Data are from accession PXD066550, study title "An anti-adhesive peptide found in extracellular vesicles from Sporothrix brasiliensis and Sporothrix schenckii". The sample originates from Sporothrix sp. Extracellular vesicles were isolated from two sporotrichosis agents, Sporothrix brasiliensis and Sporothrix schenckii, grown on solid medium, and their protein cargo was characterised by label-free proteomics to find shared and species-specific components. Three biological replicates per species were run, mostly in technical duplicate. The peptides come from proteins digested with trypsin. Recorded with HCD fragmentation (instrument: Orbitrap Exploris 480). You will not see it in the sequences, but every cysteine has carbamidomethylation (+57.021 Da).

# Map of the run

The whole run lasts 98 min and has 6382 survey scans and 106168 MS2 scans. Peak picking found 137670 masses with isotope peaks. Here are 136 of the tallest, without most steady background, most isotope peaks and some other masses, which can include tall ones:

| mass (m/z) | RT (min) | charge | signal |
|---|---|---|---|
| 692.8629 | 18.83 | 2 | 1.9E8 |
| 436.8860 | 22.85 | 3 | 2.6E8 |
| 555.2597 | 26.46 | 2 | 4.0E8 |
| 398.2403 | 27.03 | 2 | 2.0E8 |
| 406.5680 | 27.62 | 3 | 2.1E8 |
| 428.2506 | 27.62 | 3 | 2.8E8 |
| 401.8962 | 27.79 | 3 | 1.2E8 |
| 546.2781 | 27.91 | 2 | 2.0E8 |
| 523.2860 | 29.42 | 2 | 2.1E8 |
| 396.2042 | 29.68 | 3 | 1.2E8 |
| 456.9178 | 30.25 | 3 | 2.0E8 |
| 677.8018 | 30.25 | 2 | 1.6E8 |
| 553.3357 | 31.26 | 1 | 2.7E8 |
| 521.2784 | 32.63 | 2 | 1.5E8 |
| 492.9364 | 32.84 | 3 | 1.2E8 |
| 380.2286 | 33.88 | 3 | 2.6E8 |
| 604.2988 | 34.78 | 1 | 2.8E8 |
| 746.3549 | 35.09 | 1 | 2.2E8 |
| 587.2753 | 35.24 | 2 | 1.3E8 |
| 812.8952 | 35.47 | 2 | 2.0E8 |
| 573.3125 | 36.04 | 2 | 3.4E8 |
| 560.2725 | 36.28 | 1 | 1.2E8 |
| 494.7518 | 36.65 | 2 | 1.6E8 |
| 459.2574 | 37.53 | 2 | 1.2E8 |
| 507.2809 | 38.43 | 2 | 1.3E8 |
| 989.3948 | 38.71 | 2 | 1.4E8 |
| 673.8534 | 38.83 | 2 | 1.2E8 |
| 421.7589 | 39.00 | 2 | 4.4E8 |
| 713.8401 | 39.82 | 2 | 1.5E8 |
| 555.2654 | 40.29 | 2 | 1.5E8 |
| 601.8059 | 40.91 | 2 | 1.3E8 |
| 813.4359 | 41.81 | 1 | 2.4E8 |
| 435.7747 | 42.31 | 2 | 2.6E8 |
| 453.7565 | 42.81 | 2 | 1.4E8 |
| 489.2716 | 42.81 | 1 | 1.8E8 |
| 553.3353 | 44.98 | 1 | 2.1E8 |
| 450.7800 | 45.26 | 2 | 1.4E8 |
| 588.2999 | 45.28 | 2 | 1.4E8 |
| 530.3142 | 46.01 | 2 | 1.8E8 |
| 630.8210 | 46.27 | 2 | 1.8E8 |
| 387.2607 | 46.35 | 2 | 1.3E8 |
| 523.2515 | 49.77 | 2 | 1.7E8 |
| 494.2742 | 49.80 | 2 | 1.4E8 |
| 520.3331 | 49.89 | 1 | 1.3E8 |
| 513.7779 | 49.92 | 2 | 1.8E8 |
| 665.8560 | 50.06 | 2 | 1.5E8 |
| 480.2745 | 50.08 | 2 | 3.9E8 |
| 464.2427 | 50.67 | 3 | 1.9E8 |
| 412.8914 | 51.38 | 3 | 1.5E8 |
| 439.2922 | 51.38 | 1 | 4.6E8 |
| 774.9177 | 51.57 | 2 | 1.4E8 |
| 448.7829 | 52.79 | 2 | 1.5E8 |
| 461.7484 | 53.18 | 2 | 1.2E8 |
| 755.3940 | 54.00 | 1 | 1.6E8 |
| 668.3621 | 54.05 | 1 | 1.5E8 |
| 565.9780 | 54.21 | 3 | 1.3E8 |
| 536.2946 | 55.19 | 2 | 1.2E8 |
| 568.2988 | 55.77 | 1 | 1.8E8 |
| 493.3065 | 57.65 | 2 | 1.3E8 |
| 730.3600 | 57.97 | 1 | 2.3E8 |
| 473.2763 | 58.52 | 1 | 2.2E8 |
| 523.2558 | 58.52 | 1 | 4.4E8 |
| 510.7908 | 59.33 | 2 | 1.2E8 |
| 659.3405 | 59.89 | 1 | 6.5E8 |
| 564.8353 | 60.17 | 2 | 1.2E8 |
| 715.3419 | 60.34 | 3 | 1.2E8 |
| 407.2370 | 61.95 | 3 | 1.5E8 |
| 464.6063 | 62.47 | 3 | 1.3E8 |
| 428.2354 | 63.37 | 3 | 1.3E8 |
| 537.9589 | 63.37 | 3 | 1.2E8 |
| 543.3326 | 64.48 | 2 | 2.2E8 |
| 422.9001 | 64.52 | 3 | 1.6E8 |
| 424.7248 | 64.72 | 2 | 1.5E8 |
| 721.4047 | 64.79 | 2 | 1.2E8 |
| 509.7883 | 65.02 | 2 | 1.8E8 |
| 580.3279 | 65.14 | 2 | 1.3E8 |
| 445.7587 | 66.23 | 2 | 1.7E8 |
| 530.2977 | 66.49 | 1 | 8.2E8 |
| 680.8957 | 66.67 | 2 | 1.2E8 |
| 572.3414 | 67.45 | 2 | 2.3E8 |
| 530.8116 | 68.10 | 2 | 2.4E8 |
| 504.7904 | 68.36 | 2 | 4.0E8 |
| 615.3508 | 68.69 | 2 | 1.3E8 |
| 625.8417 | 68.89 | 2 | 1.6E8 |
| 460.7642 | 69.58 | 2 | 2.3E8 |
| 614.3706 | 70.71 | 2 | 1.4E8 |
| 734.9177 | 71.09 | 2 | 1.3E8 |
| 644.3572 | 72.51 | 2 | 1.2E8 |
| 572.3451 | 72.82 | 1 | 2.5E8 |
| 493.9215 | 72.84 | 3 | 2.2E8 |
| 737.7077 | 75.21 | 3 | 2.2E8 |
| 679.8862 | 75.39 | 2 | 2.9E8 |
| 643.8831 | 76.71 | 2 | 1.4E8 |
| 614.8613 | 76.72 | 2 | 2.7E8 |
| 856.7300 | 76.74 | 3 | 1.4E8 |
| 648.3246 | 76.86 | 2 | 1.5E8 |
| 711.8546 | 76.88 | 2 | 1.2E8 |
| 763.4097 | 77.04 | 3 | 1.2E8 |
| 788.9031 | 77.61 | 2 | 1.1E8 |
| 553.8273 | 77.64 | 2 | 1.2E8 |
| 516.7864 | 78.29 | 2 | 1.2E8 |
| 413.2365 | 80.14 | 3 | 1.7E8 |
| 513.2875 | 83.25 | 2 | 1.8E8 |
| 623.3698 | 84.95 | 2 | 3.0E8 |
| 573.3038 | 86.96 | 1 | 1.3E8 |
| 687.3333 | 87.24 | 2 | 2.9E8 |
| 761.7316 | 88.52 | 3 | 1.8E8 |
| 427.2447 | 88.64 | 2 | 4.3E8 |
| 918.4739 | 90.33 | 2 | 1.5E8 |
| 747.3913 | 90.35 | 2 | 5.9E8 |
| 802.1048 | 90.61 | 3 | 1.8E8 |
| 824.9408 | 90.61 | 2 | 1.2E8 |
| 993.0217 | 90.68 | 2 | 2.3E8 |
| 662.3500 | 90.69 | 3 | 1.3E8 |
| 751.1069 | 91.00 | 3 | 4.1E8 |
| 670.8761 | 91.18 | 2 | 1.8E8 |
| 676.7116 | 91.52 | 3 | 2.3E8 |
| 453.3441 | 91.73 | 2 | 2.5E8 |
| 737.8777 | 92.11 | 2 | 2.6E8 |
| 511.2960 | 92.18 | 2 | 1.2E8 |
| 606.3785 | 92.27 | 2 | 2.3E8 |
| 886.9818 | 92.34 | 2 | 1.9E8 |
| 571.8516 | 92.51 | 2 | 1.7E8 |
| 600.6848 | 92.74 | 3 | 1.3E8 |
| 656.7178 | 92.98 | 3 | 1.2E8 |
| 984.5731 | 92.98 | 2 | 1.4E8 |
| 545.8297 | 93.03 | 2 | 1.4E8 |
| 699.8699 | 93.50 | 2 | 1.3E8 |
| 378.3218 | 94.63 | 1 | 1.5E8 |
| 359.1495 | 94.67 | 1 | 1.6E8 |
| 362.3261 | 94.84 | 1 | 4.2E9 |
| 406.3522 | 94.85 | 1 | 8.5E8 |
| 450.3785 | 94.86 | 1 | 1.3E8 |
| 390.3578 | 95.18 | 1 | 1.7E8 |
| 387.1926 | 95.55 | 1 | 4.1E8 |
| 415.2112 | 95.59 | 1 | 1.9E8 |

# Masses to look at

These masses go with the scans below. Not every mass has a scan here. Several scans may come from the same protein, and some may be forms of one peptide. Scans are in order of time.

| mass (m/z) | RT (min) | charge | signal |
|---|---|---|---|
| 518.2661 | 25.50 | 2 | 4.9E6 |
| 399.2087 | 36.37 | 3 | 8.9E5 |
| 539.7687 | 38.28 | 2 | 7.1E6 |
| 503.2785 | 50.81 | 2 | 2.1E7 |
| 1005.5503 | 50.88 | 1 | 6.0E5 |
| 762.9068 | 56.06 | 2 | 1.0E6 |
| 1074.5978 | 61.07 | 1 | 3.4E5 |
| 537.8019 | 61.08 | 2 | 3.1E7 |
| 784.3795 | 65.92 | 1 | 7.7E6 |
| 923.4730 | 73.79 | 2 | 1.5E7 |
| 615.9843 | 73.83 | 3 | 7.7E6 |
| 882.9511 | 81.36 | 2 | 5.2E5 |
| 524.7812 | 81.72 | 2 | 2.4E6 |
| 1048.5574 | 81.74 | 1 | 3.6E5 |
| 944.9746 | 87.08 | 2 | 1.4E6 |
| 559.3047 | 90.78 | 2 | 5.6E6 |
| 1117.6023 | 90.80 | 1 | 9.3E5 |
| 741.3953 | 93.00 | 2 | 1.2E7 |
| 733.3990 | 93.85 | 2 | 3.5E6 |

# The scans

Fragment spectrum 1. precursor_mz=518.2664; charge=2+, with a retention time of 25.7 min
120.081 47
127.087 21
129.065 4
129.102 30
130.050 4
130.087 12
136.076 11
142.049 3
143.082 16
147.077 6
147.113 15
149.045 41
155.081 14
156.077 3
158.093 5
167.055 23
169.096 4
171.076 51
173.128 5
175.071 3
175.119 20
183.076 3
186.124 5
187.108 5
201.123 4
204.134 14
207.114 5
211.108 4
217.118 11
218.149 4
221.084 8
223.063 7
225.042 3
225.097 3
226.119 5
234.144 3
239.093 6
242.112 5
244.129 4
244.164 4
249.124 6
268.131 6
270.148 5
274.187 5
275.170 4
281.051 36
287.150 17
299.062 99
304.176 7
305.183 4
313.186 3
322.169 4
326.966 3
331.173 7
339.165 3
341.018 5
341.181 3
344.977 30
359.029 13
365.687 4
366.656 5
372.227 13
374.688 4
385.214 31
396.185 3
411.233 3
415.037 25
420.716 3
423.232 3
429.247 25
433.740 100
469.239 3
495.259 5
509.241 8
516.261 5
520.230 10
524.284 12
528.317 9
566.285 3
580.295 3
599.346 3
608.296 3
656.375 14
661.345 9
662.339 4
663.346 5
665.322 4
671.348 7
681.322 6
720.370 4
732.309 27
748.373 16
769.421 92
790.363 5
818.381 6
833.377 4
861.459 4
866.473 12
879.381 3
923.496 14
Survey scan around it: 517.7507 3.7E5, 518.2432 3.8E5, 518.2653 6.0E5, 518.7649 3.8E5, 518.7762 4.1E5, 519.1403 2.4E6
Interpretation: SSLSHTFTR - 90%
Source protein: Bacterial surface antigen (D15) domain-containing protein (SEUCBS140593_007359, A0ABP0CDT8, Sporothrix eucalyptigena)
Labelled peaks: 120.081 [F immonium], 147.077 [a2], 158.093 [y1-17], 175.071 [b2], 175.119 [y1], 270.148 [b3-18], 322.169 [y5-18^2], 331.173 [y5^2], 365.687 [y6-18^2], 374.688 [y6^2], 423.232 [y3], 524.284 [y4], 661.345 [y5], 748.373 [y6], 861.459 [y7]

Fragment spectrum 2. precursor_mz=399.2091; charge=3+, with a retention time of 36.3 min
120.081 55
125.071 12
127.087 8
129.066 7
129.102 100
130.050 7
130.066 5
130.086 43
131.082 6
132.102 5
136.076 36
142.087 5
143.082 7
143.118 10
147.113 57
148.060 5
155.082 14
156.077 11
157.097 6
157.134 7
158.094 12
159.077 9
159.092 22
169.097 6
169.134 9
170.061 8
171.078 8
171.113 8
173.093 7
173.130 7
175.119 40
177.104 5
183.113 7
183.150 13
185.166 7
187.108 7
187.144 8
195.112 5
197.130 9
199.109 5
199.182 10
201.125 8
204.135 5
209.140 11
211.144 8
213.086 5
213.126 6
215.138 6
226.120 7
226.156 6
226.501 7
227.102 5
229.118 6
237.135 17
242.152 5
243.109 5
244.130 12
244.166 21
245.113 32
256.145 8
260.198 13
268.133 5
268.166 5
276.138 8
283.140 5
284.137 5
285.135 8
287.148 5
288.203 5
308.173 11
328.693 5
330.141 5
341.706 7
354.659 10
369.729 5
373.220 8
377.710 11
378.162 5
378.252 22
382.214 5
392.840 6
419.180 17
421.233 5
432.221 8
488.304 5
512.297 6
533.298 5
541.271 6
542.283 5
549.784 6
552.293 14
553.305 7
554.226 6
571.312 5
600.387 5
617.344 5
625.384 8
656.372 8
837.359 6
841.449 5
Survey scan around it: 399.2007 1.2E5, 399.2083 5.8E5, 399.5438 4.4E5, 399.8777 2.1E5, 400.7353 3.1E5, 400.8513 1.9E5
Interpretation: PWASHEEVLK - 99%
Source protein: Bacterial surface antigen (D15) domain-containing protein (SEUCBS140593_007359, A0ABP0CDT8, Sporothrix eucalyptigena)
Labelled peaks: 129.102 [y1-18], 130.086 [y1-17], 147.113 [y1], 159.092 [W immonium], 256.145 [a2], 260.198 [y2], 284.137 [b2], 354.659 [b6^2], 377.710 [y6^2], 419.180 [b7^2], 488.304 [y4], 541.271 [y9-17^2], 549.784 [y9^2], 617.344 [y5], 837.359 [b7], 841.449 [y7]

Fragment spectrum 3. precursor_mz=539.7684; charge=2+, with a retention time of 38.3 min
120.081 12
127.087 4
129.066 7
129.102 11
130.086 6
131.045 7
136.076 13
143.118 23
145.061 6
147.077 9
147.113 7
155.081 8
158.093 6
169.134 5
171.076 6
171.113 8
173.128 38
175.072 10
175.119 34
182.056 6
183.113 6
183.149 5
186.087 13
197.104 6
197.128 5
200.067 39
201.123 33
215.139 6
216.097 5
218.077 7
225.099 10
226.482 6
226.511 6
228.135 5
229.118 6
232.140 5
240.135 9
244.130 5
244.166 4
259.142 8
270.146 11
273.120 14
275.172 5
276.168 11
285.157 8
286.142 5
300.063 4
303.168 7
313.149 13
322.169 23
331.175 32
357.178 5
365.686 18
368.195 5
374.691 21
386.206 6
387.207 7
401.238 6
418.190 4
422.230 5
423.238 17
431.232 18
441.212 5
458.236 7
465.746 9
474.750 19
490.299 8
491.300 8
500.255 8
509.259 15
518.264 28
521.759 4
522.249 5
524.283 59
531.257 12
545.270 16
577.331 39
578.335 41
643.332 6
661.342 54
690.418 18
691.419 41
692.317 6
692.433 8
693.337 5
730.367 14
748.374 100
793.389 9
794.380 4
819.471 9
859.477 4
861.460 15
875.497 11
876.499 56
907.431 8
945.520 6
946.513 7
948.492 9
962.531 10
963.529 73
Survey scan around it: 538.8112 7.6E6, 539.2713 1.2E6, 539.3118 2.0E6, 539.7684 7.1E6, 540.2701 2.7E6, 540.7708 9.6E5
Against scan 1, the neutral mass is about 43.00 Da heavier. Recurring here: that scan's y1, y3, y4, y5, y5^2, y6, y6^2 and y7. Shifted by that mass: scan 1's b2 to 218.077.
Interpretation: (carb)-SSLSHTFTR - 90%
Source protein: Bacterial surface antigen (D15) domain-containing protein (SEUCBS140593_007359, A0ABP0CDT8, Sporothrix eucalyptigena)
Labelled peaks: 120.081 [F immonium], 131.045 [b1], 158.093 [y1-17], 173.128 [internal SL-28], 175.119 [y1], 183.113 [internal SL-18], 197.104 [internal SH-28], 200.067 [b2-18], 201.123 [internal SL], 218.077 [b2], 225.099 [internal SH], 259.142 [y2-17], 276.168 [y2], 303.168 [a3], 313.149 [b3-18], 322.169 [y5-18^2], 331.175 [y5^2], 365.686 [y6-18^2], 374.691 [y6^2], 418.190 [b4], 422.230 [y7-18^2], 423.238 [y3], 431.232 [y7^2], 465.746 [y8-18^2], 474.750 [y8^2], 524.283 [y4], 531.257 [parent-17^2], 643.332 [y5-18], 661.342 [y5], 730.367 [y6-18], 748.374 [y6], 861.460 [y7], 948.492 [y8]

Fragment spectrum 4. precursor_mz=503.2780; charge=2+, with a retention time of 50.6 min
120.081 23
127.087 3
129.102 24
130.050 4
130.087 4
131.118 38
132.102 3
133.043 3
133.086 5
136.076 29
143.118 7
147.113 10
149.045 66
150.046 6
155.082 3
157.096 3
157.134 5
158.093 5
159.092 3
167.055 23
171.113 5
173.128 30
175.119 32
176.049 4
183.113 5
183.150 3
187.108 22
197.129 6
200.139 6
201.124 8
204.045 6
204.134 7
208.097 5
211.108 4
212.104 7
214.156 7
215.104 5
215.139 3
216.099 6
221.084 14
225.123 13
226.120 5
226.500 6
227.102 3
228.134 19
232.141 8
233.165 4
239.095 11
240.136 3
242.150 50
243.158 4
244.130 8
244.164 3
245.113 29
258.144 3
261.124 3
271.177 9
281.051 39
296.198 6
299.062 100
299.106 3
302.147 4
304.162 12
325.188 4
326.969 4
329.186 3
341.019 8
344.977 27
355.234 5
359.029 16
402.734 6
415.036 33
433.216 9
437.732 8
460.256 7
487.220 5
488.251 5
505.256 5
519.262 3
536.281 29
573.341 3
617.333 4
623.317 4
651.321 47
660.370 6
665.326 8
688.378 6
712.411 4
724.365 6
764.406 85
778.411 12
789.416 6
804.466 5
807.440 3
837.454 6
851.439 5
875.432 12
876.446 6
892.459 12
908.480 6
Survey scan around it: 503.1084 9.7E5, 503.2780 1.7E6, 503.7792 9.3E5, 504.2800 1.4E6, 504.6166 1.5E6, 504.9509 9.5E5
Interpretation: LQLFANSGR - 99%
Source protein: Bacterial surface antigen (D15) domain-containing protein (SEUCBS140593_007359, A0ABP0CDT8, Sporothrix eucalyptigena)
Labelled peaks: 120.081 [F immonium], 158.093 [y1-17], 175.119 [y1], 214.156 [a2], 225.123 [b2-17], 232.141 [y2], 242.150 [b2], 302.147 [y3-17], 355.234 [b3], 433.216 [y4], 437.732 [y8-18^2], 460.256 [internal QLFA], 573.341 [b5], 651.321 [y6], 764.406 [y7], 875.432 [y8-17], 892.459 [y8]

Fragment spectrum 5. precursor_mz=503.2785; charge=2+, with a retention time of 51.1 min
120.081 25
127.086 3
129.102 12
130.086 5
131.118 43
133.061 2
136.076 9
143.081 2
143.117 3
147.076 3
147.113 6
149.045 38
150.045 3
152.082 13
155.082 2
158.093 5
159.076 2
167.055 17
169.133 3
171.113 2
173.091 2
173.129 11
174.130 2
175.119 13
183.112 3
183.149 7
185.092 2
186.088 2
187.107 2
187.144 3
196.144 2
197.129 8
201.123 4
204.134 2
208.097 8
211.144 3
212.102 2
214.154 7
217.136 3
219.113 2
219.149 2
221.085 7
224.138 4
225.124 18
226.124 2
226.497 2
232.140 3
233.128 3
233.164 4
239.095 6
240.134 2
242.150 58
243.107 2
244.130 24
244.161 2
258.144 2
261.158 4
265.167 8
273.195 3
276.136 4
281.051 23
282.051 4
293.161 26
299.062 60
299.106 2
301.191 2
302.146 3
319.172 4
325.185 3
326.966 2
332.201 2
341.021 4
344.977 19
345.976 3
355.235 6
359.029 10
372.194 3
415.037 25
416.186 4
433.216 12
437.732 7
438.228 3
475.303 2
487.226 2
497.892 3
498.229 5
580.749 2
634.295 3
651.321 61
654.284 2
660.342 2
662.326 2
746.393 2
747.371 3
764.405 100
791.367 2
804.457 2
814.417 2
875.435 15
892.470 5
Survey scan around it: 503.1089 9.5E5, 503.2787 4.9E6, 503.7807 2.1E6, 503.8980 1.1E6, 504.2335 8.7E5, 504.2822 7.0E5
The same precursor as scan 4. The peaks in common include that scan's b2, b3, y1, y2, y4, y6, y7 and y8.
Interpretation: LQLFANSGR - 99%
Source protein: Bacterial surface antigen (D15) domain-containing protein (SEUCBS140593_007359, A0ABP0CDT8, Sporothrix eucalyptigena)
Labelled peaks: 120.081 [F immonium], 158.093 [y1-17], 175.119 [y1], 186.088 [internal AN], 214.154 [a2], 219.113 [internal FA], 224.138 [b2-18], 225.124 [b2-17], 232.140 [y2], 233.164 [internal LF-28], 242.150 [b2], 261.158 [internal LF], 302.146 [y3-17], 319.172 [y3], 355.235 [b3], 416.186 [y4-17], 433.216 [y4], 437.732 [y8-18^2], 487.226 [y5-17], 634.295 [y6-17], 651.321 [y6], 746.393 [y7-18], 764.405 [y7], 814.417 [b8-17], 875.435 [y8-17], 892.470 [y8]

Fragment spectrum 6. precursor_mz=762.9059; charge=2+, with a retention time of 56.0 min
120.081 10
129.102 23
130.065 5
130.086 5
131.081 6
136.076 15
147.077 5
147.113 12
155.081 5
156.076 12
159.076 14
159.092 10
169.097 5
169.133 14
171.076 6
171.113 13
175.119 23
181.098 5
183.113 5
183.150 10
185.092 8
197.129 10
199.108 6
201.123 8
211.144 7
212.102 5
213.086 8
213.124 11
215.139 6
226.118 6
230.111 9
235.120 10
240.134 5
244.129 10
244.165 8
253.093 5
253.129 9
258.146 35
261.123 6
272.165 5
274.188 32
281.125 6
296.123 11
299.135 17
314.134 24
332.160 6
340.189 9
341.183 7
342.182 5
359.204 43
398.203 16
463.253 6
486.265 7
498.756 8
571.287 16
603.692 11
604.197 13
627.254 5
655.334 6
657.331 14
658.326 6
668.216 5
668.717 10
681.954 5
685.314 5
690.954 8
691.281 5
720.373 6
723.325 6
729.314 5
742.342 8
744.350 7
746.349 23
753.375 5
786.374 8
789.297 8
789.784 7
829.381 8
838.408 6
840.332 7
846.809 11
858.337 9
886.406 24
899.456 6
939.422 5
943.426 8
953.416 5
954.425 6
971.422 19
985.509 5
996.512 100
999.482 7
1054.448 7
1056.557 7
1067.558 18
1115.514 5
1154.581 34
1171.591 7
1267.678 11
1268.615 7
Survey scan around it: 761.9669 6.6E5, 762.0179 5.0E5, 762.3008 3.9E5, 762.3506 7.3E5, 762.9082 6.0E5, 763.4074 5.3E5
Interpretation: SAVLSAPLEGNPDVR - 99%
Source protein: Bacterial surface antigen (D15) domain-containing protein (SEUCBS140593_007359, A0ABP0CDT8, Sporothrix eucalyptigena)
Labelled peaks: 131.081 [a2], 159.076 [b2], 175.119 [y1], 240.134 [b3-18], 258.146 [b3], 274.188 [y2], 340.189 [internal PLE], 486.265 [y4], 498.756 [y9^2], 657.331 [y6], 786.374 [y7], 899.456 [y8], 996.512 [y9], 1067.558 [y10], 1154.581 [y11], 1267.678 [y12]

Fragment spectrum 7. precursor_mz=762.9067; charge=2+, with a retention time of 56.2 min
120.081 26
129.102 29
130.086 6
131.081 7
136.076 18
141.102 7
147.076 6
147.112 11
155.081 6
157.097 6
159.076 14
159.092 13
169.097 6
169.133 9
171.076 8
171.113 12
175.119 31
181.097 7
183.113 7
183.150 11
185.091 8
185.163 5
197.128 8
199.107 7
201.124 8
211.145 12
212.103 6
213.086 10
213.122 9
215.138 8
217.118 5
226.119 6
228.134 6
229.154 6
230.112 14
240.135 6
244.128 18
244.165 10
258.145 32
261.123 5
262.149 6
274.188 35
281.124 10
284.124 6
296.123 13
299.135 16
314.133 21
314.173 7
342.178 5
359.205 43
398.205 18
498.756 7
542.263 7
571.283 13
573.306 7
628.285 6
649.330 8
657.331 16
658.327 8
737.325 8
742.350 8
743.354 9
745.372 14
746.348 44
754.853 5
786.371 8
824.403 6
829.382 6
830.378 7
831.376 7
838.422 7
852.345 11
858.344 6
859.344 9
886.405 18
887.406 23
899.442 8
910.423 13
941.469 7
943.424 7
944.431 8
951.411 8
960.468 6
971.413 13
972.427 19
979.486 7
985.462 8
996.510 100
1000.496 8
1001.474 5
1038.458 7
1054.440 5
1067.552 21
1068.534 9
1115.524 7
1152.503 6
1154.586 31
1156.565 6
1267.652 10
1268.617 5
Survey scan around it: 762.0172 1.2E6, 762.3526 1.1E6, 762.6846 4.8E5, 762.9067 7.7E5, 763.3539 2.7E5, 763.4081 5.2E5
Same precursor as scan 6 and at about the same time. Recurring here: that scan's y6, y7, y8, y9, y9^2, y10, y11 and y12.
Interpretation: SAVLSAPLEGNPDVR - 99%
Source protein: Bacterial surface antigen (D15) domain-containing protein (SEUCBS140593_007359, A0ABP0CDT8, Sporothrix eucalyptigena)
Labelled peaks: 131.081 [a2], 159.076 [b2], 175.119 [y1], 240.135 [b3-18], 258.145 [b3], 274.188 [y2], 498.756 [y9^2], 657.331 [y6], 786.371 [y7], 899.442 [y8], 979.486 [y9-17], 996.510 [y9], 1067.552 [y10], 1154.586 [y11], 1267.652 [y12]

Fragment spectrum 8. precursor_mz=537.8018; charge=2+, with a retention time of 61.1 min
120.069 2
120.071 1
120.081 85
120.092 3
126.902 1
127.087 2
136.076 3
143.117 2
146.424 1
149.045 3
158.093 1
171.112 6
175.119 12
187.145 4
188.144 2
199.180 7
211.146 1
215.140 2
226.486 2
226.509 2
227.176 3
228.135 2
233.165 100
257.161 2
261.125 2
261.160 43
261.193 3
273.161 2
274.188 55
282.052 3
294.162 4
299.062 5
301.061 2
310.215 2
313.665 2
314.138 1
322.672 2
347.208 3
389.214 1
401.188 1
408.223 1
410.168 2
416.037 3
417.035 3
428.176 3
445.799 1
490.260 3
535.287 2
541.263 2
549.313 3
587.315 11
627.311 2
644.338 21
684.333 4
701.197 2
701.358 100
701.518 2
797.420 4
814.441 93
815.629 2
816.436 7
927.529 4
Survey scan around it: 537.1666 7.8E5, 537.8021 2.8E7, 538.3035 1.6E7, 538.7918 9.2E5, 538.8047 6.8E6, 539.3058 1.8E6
Interpretation: FLLGGPTDVR - 99%
Source protein: Bacterial surface antigen (D15) domain-containing protein (SEUCBS140593_007359, A0ABP0CDT8, Sporothrix eucalyptigena)
Labelled peaks: 120.081 [F immonium], 143.117 [internal LG-28], 158.093 [y1-17], 171.112 [internal LG], 175.119 [y1], 199.180 [internal LL-28], 227.176 [internal LL], 228.135 [internal LGG], 233.165 [a2], 257.161 [y2-17], 261.160 [b2], 274.188 [y2], 294.162 [y5^2], 313.665 [y6-18^2], 322.672 [y6^2], 389.214 [y3], 490.260 [y4], 587.315 [y5], 627.311 [y6-17], 644.338 [y6], 684.333 [y7-17], 701.358 [y7], 797.420 [y8-17], 814.441 [y8], 927.529 [y9]

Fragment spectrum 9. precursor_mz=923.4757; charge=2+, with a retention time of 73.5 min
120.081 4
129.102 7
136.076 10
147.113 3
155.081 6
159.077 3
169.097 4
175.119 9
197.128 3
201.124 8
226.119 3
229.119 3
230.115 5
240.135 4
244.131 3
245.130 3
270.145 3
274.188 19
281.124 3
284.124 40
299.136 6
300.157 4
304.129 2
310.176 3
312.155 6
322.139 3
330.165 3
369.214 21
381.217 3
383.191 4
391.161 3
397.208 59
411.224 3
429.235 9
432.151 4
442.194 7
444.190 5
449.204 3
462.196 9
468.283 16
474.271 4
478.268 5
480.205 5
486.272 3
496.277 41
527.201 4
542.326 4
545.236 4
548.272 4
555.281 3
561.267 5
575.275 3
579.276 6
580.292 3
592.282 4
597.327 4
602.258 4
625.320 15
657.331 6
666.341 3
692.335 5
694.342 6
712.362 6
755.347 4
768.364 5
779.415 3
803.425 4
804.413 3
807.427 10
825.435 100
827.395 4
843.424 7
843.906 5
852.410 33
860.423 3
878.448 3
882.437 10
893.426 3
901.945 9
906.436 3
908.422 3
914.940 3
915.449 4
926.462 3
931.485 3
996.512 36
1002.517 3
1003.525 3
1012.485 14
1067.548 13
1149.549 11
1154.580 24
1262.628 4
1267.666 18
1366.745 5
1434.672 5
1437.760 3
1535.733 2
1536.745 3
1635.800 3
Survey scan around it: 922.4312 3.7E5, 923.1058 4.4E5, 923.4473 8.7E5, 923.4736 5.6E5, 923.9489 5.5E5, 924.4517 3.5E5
Relative to scan 7, the neutral mass is about 321.14 Da heavier. Shared peaks include that scan's b2, y1, y2, y6, y9, y10, y11 and y12. Shifted by that mass: scan 7's b3 to 579.276 (b6 here).
Interpretation: SAYSAVLSAPLEGNPDVR - 99%
Source protein: Bacterial surface antigen (D15) domain-containing protein (SEUCBS140593_007359, A0ABP0CDT8, Sporothrix eucalyptigena)
Labelled peaks: 136.076 [Y immonium], 159.077 [b2], 175.119 [y1], 274.188 [y2], 300.157 [internal LEG], 304.129 [b3-18], 312.155 [internal PDV], 322.139 [b3], 369.214 [internal LSAP], 391.161 [b4-18], 397.208 [internal PLEG], 411.224 [internal APLE], 462.196 [b5-18], 480.205 [b5], 486.272 [y4], 561.267 [b6-18], 579.276 [b6], 657.331 [y6], 768.364 [y7-18], 882.437 [y8-17], 996.512 [y9], 1067.548 [y10], 1154.580 [y11], 1267.666 [y12], 1366.745 [y13], 1437.760 [y14]

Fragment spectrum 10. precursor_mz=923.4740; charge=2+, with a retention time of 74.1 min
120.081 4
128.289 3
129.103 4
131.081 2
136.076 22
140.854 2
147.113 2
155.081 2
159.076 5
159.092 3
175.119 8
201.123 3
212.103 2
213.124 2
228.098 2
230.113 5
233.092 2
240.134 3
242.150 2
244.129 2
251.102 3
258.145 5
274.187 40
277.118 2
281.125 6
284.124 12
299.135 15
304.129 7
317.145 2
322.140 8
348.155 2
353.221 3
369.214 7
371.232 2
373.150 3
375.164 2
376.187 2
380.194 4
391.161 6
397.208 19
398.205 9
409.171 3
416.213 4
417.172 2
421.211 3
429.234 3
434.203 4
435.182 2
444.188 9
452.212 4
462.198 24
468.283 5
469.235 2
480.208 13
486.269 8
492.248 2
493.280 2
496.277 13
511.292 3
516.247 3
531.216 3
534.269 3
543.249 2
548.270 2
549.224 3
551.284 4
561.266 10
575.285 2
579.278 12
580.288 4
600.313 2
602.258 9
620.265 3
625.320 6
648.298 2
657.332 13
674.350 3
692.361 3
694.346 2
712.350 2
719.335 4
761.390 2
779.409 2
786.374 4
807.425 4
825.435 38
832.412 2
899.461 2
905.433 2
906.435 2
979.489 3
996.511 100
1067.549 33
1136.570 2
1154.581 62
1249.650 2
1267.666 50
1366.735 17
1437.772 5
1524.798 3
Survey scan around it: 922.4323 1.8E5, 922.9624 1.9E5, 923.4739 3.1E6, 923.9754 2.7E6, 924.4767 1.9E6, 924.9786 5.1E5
The same precursor as scan 9. Shared peaks include that scan's y4, y6, y9, y10, y11, y12, y13 and y14.
Interpretation: SAYSAVLSAPLEGNPDVR - 99%
Source protein: Bacterial surface antigen (D15) domain-containing protein (SEUCBS140593_007359, A0ABP0CDT8, Sporothrix eucalyptigena)
Labelled peaks: 131.081 [a2], 136.076 [Y immonium], 159.076 [b2], 175.119 [y1], 201.123 [internal LS], 212.103 [internal NP], 233.092 [internal YS-18], 240.134 [internal SAV-18], 251.102 [internal YS], 258.145 [internal SAV], 274.187 [y2], 304.129 [b3-18], 322.140 [b3], 369.214 [internal LSAP], 371.232 [internal SAVL], 391.161 [b4-18], 397.208 [internal PLEG], 409.171 [b4], 421.211 [internal YSAV], 452.212 [a5], 462.198 [b5-18], 480.208 [b5], 486.269 [y4], 551.284 [a6], 561.266 [b6-18], 579.278 [b6], 600.313 [y5], 657.332 [y6], 674.350 [b7-18], 692.361 [b7], 761.390 [b8-18], 786.374 [y7], 899.461 [y8], 979.489 [y9-17], 996.511 [y9], 1067.549 [y10], 1136.570 [y11-18], 1154.581 [y11], 1249.650 [y12-18], 1267.666 [y12], 1366.735 [y13], 1437.772 [y14], 1524.798 [y15]

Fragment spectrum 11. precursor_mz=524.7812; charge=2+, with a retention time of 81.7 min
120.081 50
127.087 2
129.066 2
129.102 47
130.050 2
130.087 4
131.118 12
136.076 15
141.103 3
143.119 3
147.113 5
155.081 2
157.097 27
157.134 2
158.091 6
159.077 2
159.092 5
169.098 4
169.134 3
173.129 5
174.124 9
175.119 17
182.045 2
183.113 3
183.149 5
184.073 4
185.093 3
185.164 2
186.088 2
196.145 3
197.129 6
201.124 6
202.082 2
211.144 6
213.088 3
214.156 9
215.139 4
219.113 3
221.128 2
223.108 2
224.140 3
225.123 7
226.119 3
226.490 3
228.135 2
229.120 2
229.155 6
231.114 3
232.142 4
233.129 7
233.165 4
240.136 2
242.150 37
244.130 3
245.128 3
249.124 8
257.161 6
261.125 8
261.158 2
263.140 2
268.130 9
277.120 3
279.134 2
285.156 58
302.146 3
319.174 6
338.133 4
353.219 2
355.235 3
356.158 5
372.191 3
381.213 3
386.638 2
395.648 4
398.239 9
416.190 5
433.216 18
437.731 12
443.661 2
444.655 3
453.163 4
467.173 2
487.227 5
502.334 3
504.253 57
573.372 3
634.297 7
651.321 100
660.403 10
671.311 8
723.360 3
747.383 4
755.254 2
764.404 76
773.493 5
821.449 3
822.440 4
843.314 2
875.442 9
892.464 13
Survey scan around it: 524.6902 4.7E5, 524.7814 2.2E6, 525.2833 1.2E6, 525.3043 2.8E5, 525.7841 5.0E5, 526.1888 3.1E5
Relative to scan 5, the neutral mass is about 43.01 Da heavier. Recurring here: that scan's y1, y2, y3, y4, y6, y7 and y8. Shifted by that mass: scan 5's b2 to 285.156, b3 to 398.239.
Interpretation: (carb)-LQLFANSGR - 85%
Source protein: Bacterial surface antigen (D15) domain-containing protein (SEUCBS140593_007359, A0ABP0CDT8, Sporothrix eucalyptigena)
Labelled peaks: 120.081 [F immonium], 129.102 [a1], 157.097 [b1], 158.091 [y1-17], 175.119 [y1], 184.073 [internal NS-18], 186.088 [internal AN], 202.082 [internal NS], 214.156 [internal QL-28], 219.113 [internal FA], 232.142 [y2], 233.165 [internal LF-28], 242.150 [internal QL], 257.161 [a2], 261.158 [internal LF], 268.130 [b2-17], 285.156 [b2], 302.146 [y3-17], 319.174 [y3], 381.213 [b3-17], 398.239 [b3], 416.190 [y4-17], 433.216 [y4], 437.731 [y8-18^2], 487.227 [y5-17], 504.253 [y5], 634.297 [y6-17], 651.321 [y6], 747.383 [y7-17], 764.404 [y7], 875.442 [y8-17], 892.464 [y8]

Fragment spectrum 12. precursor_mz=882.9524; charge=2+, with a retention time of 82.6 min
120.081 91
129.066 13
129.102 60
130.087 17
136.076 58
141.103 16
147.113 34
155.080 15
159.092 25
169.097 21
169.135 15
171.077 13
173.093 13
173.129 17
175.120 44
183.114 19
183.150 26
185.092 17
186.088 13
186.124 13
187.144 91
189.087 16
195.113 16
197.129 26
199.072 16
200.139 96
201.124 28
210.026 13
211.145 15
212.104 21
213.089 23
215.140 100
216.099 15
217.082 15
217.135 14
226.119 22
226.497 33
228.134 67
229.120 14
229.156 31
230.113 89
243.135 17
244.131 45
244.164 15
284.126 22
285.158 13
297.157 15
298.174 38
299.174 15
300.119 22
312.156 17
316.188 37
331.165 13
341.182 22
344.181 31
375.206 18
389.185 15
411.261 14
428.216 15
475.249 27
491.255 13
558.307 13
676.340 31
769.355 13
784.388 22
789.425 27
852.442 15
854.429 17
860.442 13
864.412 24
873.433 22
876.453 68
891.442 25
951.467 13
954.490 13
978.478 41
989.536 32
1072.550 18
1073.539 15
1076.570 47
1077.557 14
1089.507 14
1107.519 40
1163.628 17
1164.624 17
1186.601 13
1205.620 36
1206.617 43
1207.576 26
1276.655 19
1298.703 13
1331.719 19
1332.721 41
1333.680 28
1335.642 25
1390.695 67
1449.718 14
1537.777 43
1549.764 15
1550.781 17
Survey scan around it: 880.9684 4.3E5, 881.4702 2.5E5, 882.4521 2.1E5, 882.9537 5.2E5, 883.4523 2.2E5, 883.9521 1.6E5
Interpretation: NIFGGAESLSLNASAGTR - 99%
Source protein: Bacterial surface antigen (D15) domain-containing protein (SEUCBS140593_007359, A0ABP0CDT8, Sporothrix eucalyptigena)
Labelled peaks: 120.081 [F immonium], 175.120 [y1], 186.088 [internal GGA], 200.139 [a2], 212.104 [internal ASA-18], 216.099 [internal SAG], 228.134 [b2], 230.113 [internal ASA], 299.174 [internal LNA], 375.206 [b3], 491.255 [y5], 676.340 [y7], 789.425 [y8], 876.453 [y9], 989.536 [y10], 1072.550 [b11-17], 1076.570 [y11], 1205.620 [y12], 1206.617 [y12 iso1], 1276.655 [y13], 1333.680 [y14], 1390.695 [y15], 1537.777 [y16]

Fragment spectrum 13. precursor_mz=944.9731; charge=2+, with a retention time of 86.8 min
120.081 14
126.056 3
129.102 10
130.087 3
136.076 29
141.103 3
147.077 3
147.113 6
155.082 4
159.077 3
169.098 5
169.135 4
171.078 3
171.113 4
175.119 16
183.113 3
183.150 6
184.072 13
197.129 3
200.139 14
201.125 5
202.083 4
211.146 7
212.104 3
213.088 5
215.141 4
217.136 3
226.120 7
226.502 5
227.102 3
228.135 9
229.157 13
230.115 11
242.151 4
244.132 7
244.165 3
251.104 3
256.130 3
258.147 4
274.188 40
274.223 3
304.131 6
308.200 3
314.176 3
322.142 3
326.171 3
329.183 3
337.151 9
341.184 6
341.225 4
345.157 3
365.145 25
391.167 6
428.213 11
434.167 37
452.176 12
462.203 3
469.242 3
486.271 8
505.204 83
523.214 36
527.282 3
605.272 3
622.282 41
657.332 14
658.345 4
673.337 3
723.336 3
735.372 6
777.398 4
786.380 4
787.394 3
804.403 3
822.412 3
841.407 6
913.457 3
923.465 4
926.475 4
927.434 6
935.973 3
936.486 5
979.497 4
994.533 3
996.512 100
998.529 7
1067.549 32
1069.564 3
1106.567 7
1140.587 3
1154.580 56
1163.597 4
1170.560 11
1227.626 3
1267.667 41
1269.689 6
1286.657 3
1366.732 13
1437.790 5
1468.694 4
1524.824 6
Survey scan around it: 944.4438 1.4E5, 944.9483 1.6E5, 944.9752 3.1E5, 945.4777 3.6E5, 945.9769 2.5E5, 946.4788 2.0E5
Against scan 9, the neutral mass is about 42.99 Da heavier. Recurring here: scan 9's y4, y6, y9, y10, y11, y12, y13 and y14. Moved by the same mass: that scan's b6 to 622.282.
Interpretation: (carb)-SAYSAVLSAPLEGNPDVR - 90%
Source protein: Bacterial surface antigen (D15) domain-containing protein (SEUCBS140593_007359, A0ABP0CDT8, Sporothrix eucalyptigena)
Labelled peaks: 136.076 [Y immonium], 141.103 [internal AP-28], 159.077 [internal SA], 169.098 [internal AP], 171.113 [internal AV], 175.119 [y1], 183.113 [internal LS-18], 183.150 [internal PL-28], 184.072 [b2-18], 201.125 [internal LS], 202.083 [b2], 211.146 [internal PL], 212.104 [internal NP], 213.088 [internal PD], 251.104 [internal YS], 256.130 [internal SAP], 258.147 [internal SAV], 274.188 [y2], 304.131 [internal AYS-18], 322.142 [internal AYS], 337.151 [a3], 365.145 [b3], 434.167 [b4-18], 452.176 [b4], 469.242 [y4-17], 486.271 [y4], 505.204 [b5-18], 523.214 [b5], 622.282 [b6], 657.332 [y6], 735.372 [b7], 786.380 [y7], 822.412 [b8], 935.973 [parent-18^2], 979.497 [y9-17], 996.512 [y9], 1067.549 [y10], 1154.580 [y11], 1267.667 [y12], 1366.732 [y13], 1437.790 [y14]

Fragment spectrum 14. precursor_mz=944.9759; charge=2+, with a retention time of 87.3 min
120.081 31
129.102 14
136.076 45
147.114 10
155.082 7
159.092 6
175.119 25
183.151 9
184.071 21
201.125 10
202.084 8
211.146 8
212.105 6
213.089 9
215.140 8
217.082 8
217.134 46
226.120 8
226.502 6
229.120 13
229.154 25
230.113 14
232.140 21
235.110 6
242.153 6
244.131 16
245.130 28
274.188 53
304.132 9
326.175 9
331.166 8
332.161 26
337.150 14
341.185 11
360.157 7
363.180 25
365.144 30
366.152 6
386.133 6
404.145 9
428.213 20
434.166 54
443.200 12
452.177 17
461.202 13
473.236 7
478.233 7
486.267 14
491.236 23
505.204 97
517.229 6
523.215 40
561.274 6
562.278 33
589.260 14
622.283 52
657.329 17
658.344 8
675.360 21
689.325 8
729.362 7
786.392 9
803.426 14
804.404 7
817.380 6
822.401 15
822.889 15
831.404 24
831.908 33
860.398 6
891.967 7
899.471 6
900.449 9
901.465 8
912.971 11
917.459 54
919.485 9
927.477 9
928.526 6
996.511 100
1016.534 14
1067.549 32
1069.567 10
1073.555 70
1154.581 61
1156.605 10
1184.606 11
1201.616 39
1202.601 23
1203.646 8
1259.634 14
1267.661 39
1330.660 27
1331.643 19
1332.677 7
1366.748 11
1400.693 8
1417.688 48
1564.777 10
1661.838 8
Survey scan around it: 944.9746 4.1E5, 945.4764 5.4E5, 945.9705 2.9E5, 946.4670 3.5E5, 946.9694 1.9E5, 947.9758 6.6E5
Same precursor as scan 13 and at about the same time. Recurring here: scan 13's y1, y2, y4, y6, y9, y10, y11 and y12.
Interpretation: (carb)-SAYSAVLSAPLEGNPDVR - 90%
Source protein: Bacterial surface antigen (D15) domain-containing protein (SEUCBS140593_007359, A0ABP0CDT8, Sporothrix eucalyptigena)
Labelled peaks: 136.076 [Y immonium], 175.119 [y1], 183.151 [internal PL-28], 184.071 [b2-18], 201.125 [internal LS], 202.084 [b2], 211.146 [internal PL], 212.105 [internal NP], 213.089 [internal PD], 235.110 [internal AY], 274.188 [y2], 337.150 [a3], 365.144 [b3], 434.166 [b4-18], 452.177 [b4], 486.267 [y4], 505.204 [b5-18], 523.215 [b5], 622.283 [b6], 657.329 [y6], 675.360 [y13-17^2], 822.401 [b8], 996.511 [y9], 1067.549 [y10], 1154.581 [y11], 1267.661 [y12]

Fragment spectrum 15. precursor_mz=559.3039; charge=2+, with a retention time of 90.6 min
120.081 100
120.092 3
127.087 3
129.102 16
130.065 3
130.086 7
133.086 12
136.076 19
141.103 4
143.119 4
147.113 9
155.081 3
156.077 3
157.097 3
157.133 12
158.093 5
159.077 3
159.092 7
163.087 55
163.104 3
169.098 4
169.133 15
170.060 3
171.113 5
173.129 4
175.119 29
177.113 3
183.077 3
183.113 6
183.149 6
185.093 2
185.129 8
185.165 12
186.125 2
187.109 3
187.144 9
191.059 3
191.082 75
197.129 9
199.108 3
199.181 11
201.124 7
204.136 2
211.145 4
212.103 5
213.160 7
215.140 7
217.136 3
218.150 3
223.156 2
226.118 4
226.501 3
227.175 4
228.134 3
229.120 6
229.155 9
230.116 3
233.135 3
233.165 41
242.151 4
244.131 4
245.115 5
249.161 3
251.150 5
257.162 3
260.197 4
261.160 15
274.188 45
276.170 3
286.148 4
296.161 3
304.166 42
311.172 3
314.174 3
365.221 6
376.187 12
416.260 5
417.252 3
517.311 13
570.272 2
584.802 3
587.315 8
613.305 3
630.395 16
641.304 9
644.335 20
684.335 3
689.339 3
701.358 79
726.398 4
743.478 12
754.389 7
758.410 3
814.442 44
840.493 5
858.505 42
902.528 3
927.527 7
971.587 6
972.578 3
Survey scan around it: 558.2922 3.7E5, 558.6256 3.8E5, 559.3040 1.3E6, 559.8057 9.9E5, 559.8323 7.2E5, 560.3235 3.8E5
Against scan 8, this peptide measures about 43.00 Da heavier. The peaks in common include scan 8's y1, y2, y5, y6, y7, y8 and y9. Moved by the same mass: that scan's b2 to 304.166.
Interpretation: (carb)-FLLGGPTDVR - 90%
Source protein: Bacterial surface antigen (D15) domain-containing protein (SEUCBS140593_007359, A0ABP0CDT8, Sporothrix eucalyptigena)
Labelled peaks: 120.081 [F immonium], 127.087 [internal GP-28], 143.119 [internal LG-28], 155.081 [internal GP], 158.093 [y1-17], 163.087 [a1], 171.113 [internal LG], 175.119 [y1], 191.082 [b1], 199.108 [internal PT], 199.181 [internal LL-28], 212.103 [internal GGP], 227.175 [internal LL], 228.134 [internal LGG], 257.162 [y2-17], 274.188 [y2], 276.170 [a2], 304.166 [b2], 417.252 [b3], 587.315 [y5], 644.335 [y6], 684.335 [y7-17], 701.358 [y7], 814.442 [y8], 927.527 [y9]

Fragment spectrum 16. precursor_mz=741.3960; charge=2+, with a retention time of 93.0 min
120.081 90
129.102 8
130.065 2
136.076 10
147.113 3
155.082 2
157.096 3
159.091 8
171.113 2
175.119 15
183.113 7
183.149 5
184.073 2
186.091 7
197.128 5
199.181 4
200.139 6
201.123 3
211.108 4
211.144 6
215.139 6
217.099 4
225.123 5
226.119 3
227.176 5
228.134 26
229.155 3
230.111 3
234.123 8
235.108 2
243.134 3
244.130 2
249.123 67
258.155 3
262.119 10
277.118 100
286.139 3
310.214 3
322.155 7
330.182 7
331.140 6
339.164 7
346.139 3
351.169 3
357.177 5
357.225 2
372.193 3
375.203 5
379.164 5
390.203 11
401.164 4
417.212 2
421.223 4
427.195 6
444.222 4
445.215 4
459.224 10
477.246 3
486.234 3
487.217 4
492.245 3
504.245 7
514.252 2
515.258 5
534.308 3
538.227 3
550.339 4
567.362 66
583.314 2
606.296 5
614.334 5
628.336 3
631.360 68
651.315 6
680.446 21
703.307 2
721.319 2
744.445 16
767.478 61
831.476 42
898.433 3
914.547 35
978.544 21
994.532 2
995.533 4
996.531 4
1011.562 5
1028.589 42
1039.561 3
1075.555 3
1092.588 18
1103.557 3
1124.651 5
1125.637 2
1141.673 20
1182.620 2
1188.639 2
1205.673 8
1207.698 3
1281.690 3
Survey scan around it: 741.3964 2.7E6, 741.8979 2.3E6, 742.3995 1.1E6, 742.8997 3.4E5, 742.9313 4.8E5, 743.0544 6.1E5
Interpretation: FELNFSLPLVM(ox)R - 99%
Source protein: Bacterial surface antigen (D15) domain-containing protein (SEUCBS140593_007359, A0ABP0CDT8, Sporothrix eucalyptigena)
Labelled peaks: 120.081 [F immonium], 175.119 [y1], 183.113 [internal SL-18], 183.149 [internal LP-28], 200.139 [internal LN-28], 201.123 [internal SL], 211.144 [internal LP], 215.139 [internal EL-28], 217.099 [internal FS-18], 225.123 [internal EL-18], 228.134 [internal LN], 234.123 [internal NF-28], 235.108 [internal FS], 243.134 [internal EL], 249.123 [a2], 258.155 [y2-64], 262.119 [internal NF], 277.118 [b2], 310.214 [internal PLV], 322.155 [y2], 339.164 [internal ELN-18], 357.177 [internal ELN], 357.225 [y3-64], 372.193 [b3-18], 375.203 [internal LNF], 390.203 [b3], 421.223 [y3], 486.234 [b4-18], 487.217 [b4-17], 504.245 [b4], 534.308 [y4], 567.362 [y5-64], 614.334 [y5-17], 631.360 [y5], 651.315 [b5], 680.446 [y6-64], 721.319 [b6-17], 744.445 [y6], 767.478 [y7-64], 831.476 [y7], 914.547 [y8-64], 978.544 [y8], 1028.589 [y9-64], 1075.555 [y9-17], 1092.588 [y9], 1141.673 [y10-64], 1188.639 [y10-17], 1205.673 [y10]

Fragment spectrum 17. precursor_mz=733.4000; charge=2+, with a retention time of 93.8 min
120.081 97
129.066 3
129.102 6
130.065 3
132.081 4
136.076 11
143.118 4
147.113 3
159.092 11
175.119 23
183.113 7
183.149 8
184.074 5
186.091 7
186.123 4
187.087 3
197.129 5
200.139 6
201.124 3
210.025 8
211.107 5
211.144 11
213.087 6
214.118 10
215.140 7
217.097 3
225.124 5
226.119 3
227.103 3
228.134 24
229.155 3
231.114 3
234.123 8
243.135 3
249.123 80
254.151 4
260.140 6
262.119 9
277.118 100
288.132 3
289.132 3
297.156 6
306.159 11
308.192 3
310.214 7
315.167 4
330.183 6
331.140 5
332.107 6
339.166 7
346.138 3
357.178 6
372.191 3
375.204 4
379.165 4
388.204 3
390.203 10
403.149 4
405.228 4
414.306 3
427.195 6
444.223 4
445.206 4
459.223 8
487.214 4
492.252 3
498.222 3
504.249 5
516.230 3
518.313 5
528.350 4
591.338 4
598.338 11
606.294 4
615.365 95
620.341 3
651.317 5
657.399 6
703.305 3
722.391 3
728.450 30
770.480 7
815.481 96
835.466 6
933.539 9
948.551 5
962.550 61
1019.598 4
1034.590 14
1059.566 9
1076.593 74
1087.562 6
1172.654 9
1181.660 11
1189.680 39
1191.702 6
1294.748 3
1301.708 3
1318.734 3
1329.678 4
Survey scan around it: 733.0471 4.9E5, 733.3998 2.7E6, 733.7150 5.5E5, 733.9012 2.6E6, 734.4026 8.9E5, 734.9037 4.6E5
Against scan 16, this peptide measures about 15.99 Da lighter. The peaks in common include scan 16's b2, b3, b4, b5 and y1. Shifted by that mass: scan 16's y2 to 306.159, y3 to 405.228, y4 to 518.313, y5 to 615.365, y6 to 728.450.
Interpretation: FELNFSLPLVMR - 99%
Source protein: Bacterial surface antigen (D15) domain-containing protein (SEUCBS140593_007359, A0ABP0CDT8, Sporothrix eucalyptigena)
Labelled peaks: 120.081 [F immonium], 175.119 [y1], 183.113 [internal SL-18], 183.149 [internal LP-28], 200.139 [internal LN-28], 201.124 [internal SL], 211.144 [internal LP], 215.140 [internal EL-28], 225.124 [internal EL-18], 228.134 [internal LN], 231.114 [internal VM], 234.123 [internal NF-28], 243.135 [internal EL], 249.123 [a2], 262.119 [internal NF], 277.118 [b2], 289.132 [y2-17], 306.159 [y2], 310.214 [internal PLV], 339.166 [internal ELN-18], 357.178 [internal ELN], 372.191 [b3-18], 375.204 [internal LNF], 388.204 [y3-17], 390.203 [b3], 405.228 [y3], 504.249 [b4], 518.313 [y4], 598.338 [y5-17], 615.365 [y5], 651.317 [b5], 728.450 [y6], 815.481 [y7], 962.550 [y8], 1059.566 [y9-17], 1076.593 [y9], 1172.654 [y10-17], 1189.680 [y10]

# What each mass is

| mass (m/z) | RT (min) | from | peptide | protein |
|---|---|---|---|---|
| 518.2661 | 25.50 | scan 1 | SSLSHTFTR | Bacterial surface antigen (D15) domain-containing protein (A0ABP0CDT8) |
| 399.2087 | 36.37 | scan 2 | PWASHEEVLK | Bacterial surface antigen (D15) domain-containing protein (A0ABP0CDT8) |
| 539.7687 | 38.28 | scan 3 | (carb)-SSLSHTFTR | Bacterial surface antigen (D15) domain-containing protein (A0ABP0CDT8) |
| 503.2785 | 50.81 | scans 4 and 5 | LQLFANSGR | Bacterial surface antigen (D15) domain-containing protein (A0ABP0CDT8) |
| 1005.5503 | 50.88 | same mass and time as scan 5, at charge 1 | LQLFANSGR | Bacterial surface antigen (D15) domain-containing protein (A0ABP0CDT8) |
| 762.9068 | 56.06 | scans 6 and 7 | SAVLSAPLEGNPDVR | Bacterial surface antigen (D15) domain-containing protein (A0ABP0CDT8) |
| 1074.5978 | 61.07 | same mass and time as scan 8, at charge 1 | FLLGGPTDVR | Bacterial surface antigen (D15) domain-containing protein (A0ABP0CDT8) |
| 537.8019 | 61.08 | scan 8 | FLLGGPTDVR | Bacterial surface antigen (D15) domain-containing protein (A0ABP0CDT8) |
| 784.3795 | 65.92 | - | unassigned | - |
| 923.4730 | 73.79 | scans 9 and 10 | SAYSAVLSAPLEGNPDVR | Bacterial surface antigen (D15) domain-containing protein (A0ABP0CDT8) |
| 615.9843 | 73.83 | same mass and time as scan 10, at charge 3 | SAYSAVLSAPLEGNPDVR | Bacterial surface antigen (D15) domain-containing protein (A0ABP0CDT8) |
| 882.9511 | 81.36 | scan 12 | NIFGGAESLSLNASAGTR | Bacterial surface antigen (D15) domain-containing protein (A0ABP0CDT8) |
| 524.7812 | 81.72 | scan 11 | (carb)-LQLFANSGR | Bacterial surface antigen (D15) domain-containing protein (A0ABP0CDT8) |
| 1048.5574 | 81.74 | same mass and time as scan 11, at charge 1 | (carb)-LQLFANSGR | Bacterial surface antigen (D15) domain-containing protein (A0ABP0CDT8) |
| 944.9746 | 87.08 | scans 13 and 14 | (carb)-SAYSAVLSAPLEGNPDVR | Bacterial surface antigen (D15) domain-containing protein (A0ABP0CDT8) |
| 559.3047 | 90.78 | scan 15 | (carb)-FLLGGPTDVR | Bacterial surface antigen (D15) domain-containing protein (A0ABP0CDT8) |
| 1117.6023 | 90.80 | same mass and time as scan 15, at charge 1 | (carb)-FLLGGPTDVR | Bacterial surface antigen (D15) domain-containing protein (A0ABP0CDT8) |
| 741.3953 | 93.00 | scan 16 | FELNFSLPLVM(ox)R | Bacterial surface antigen (D15) domain-containing protein (A0ABP0CDT8) |
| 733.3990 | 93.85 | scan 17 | FELNFSLPLVMR | Bacterial surface antigen (D15) domain-containing protein (A0ABP0CDT8) |

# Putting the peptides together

- Scans 1, 2, 3, 4, 5, 6, 7, 8, 9, 10, 11, 12, 13, 14, 15, 16 and 17: 8 peptides of Bacterial surface antigen (D15) domain-containing protein (SEUCBS140593_007359, A0ABP0CDT8, Sporothrix eucalyptigena). These scans cover residues 164-181, 184-201, 214-223, 272-280, 391-400, 443-451 and 513-524 of its 542 residues.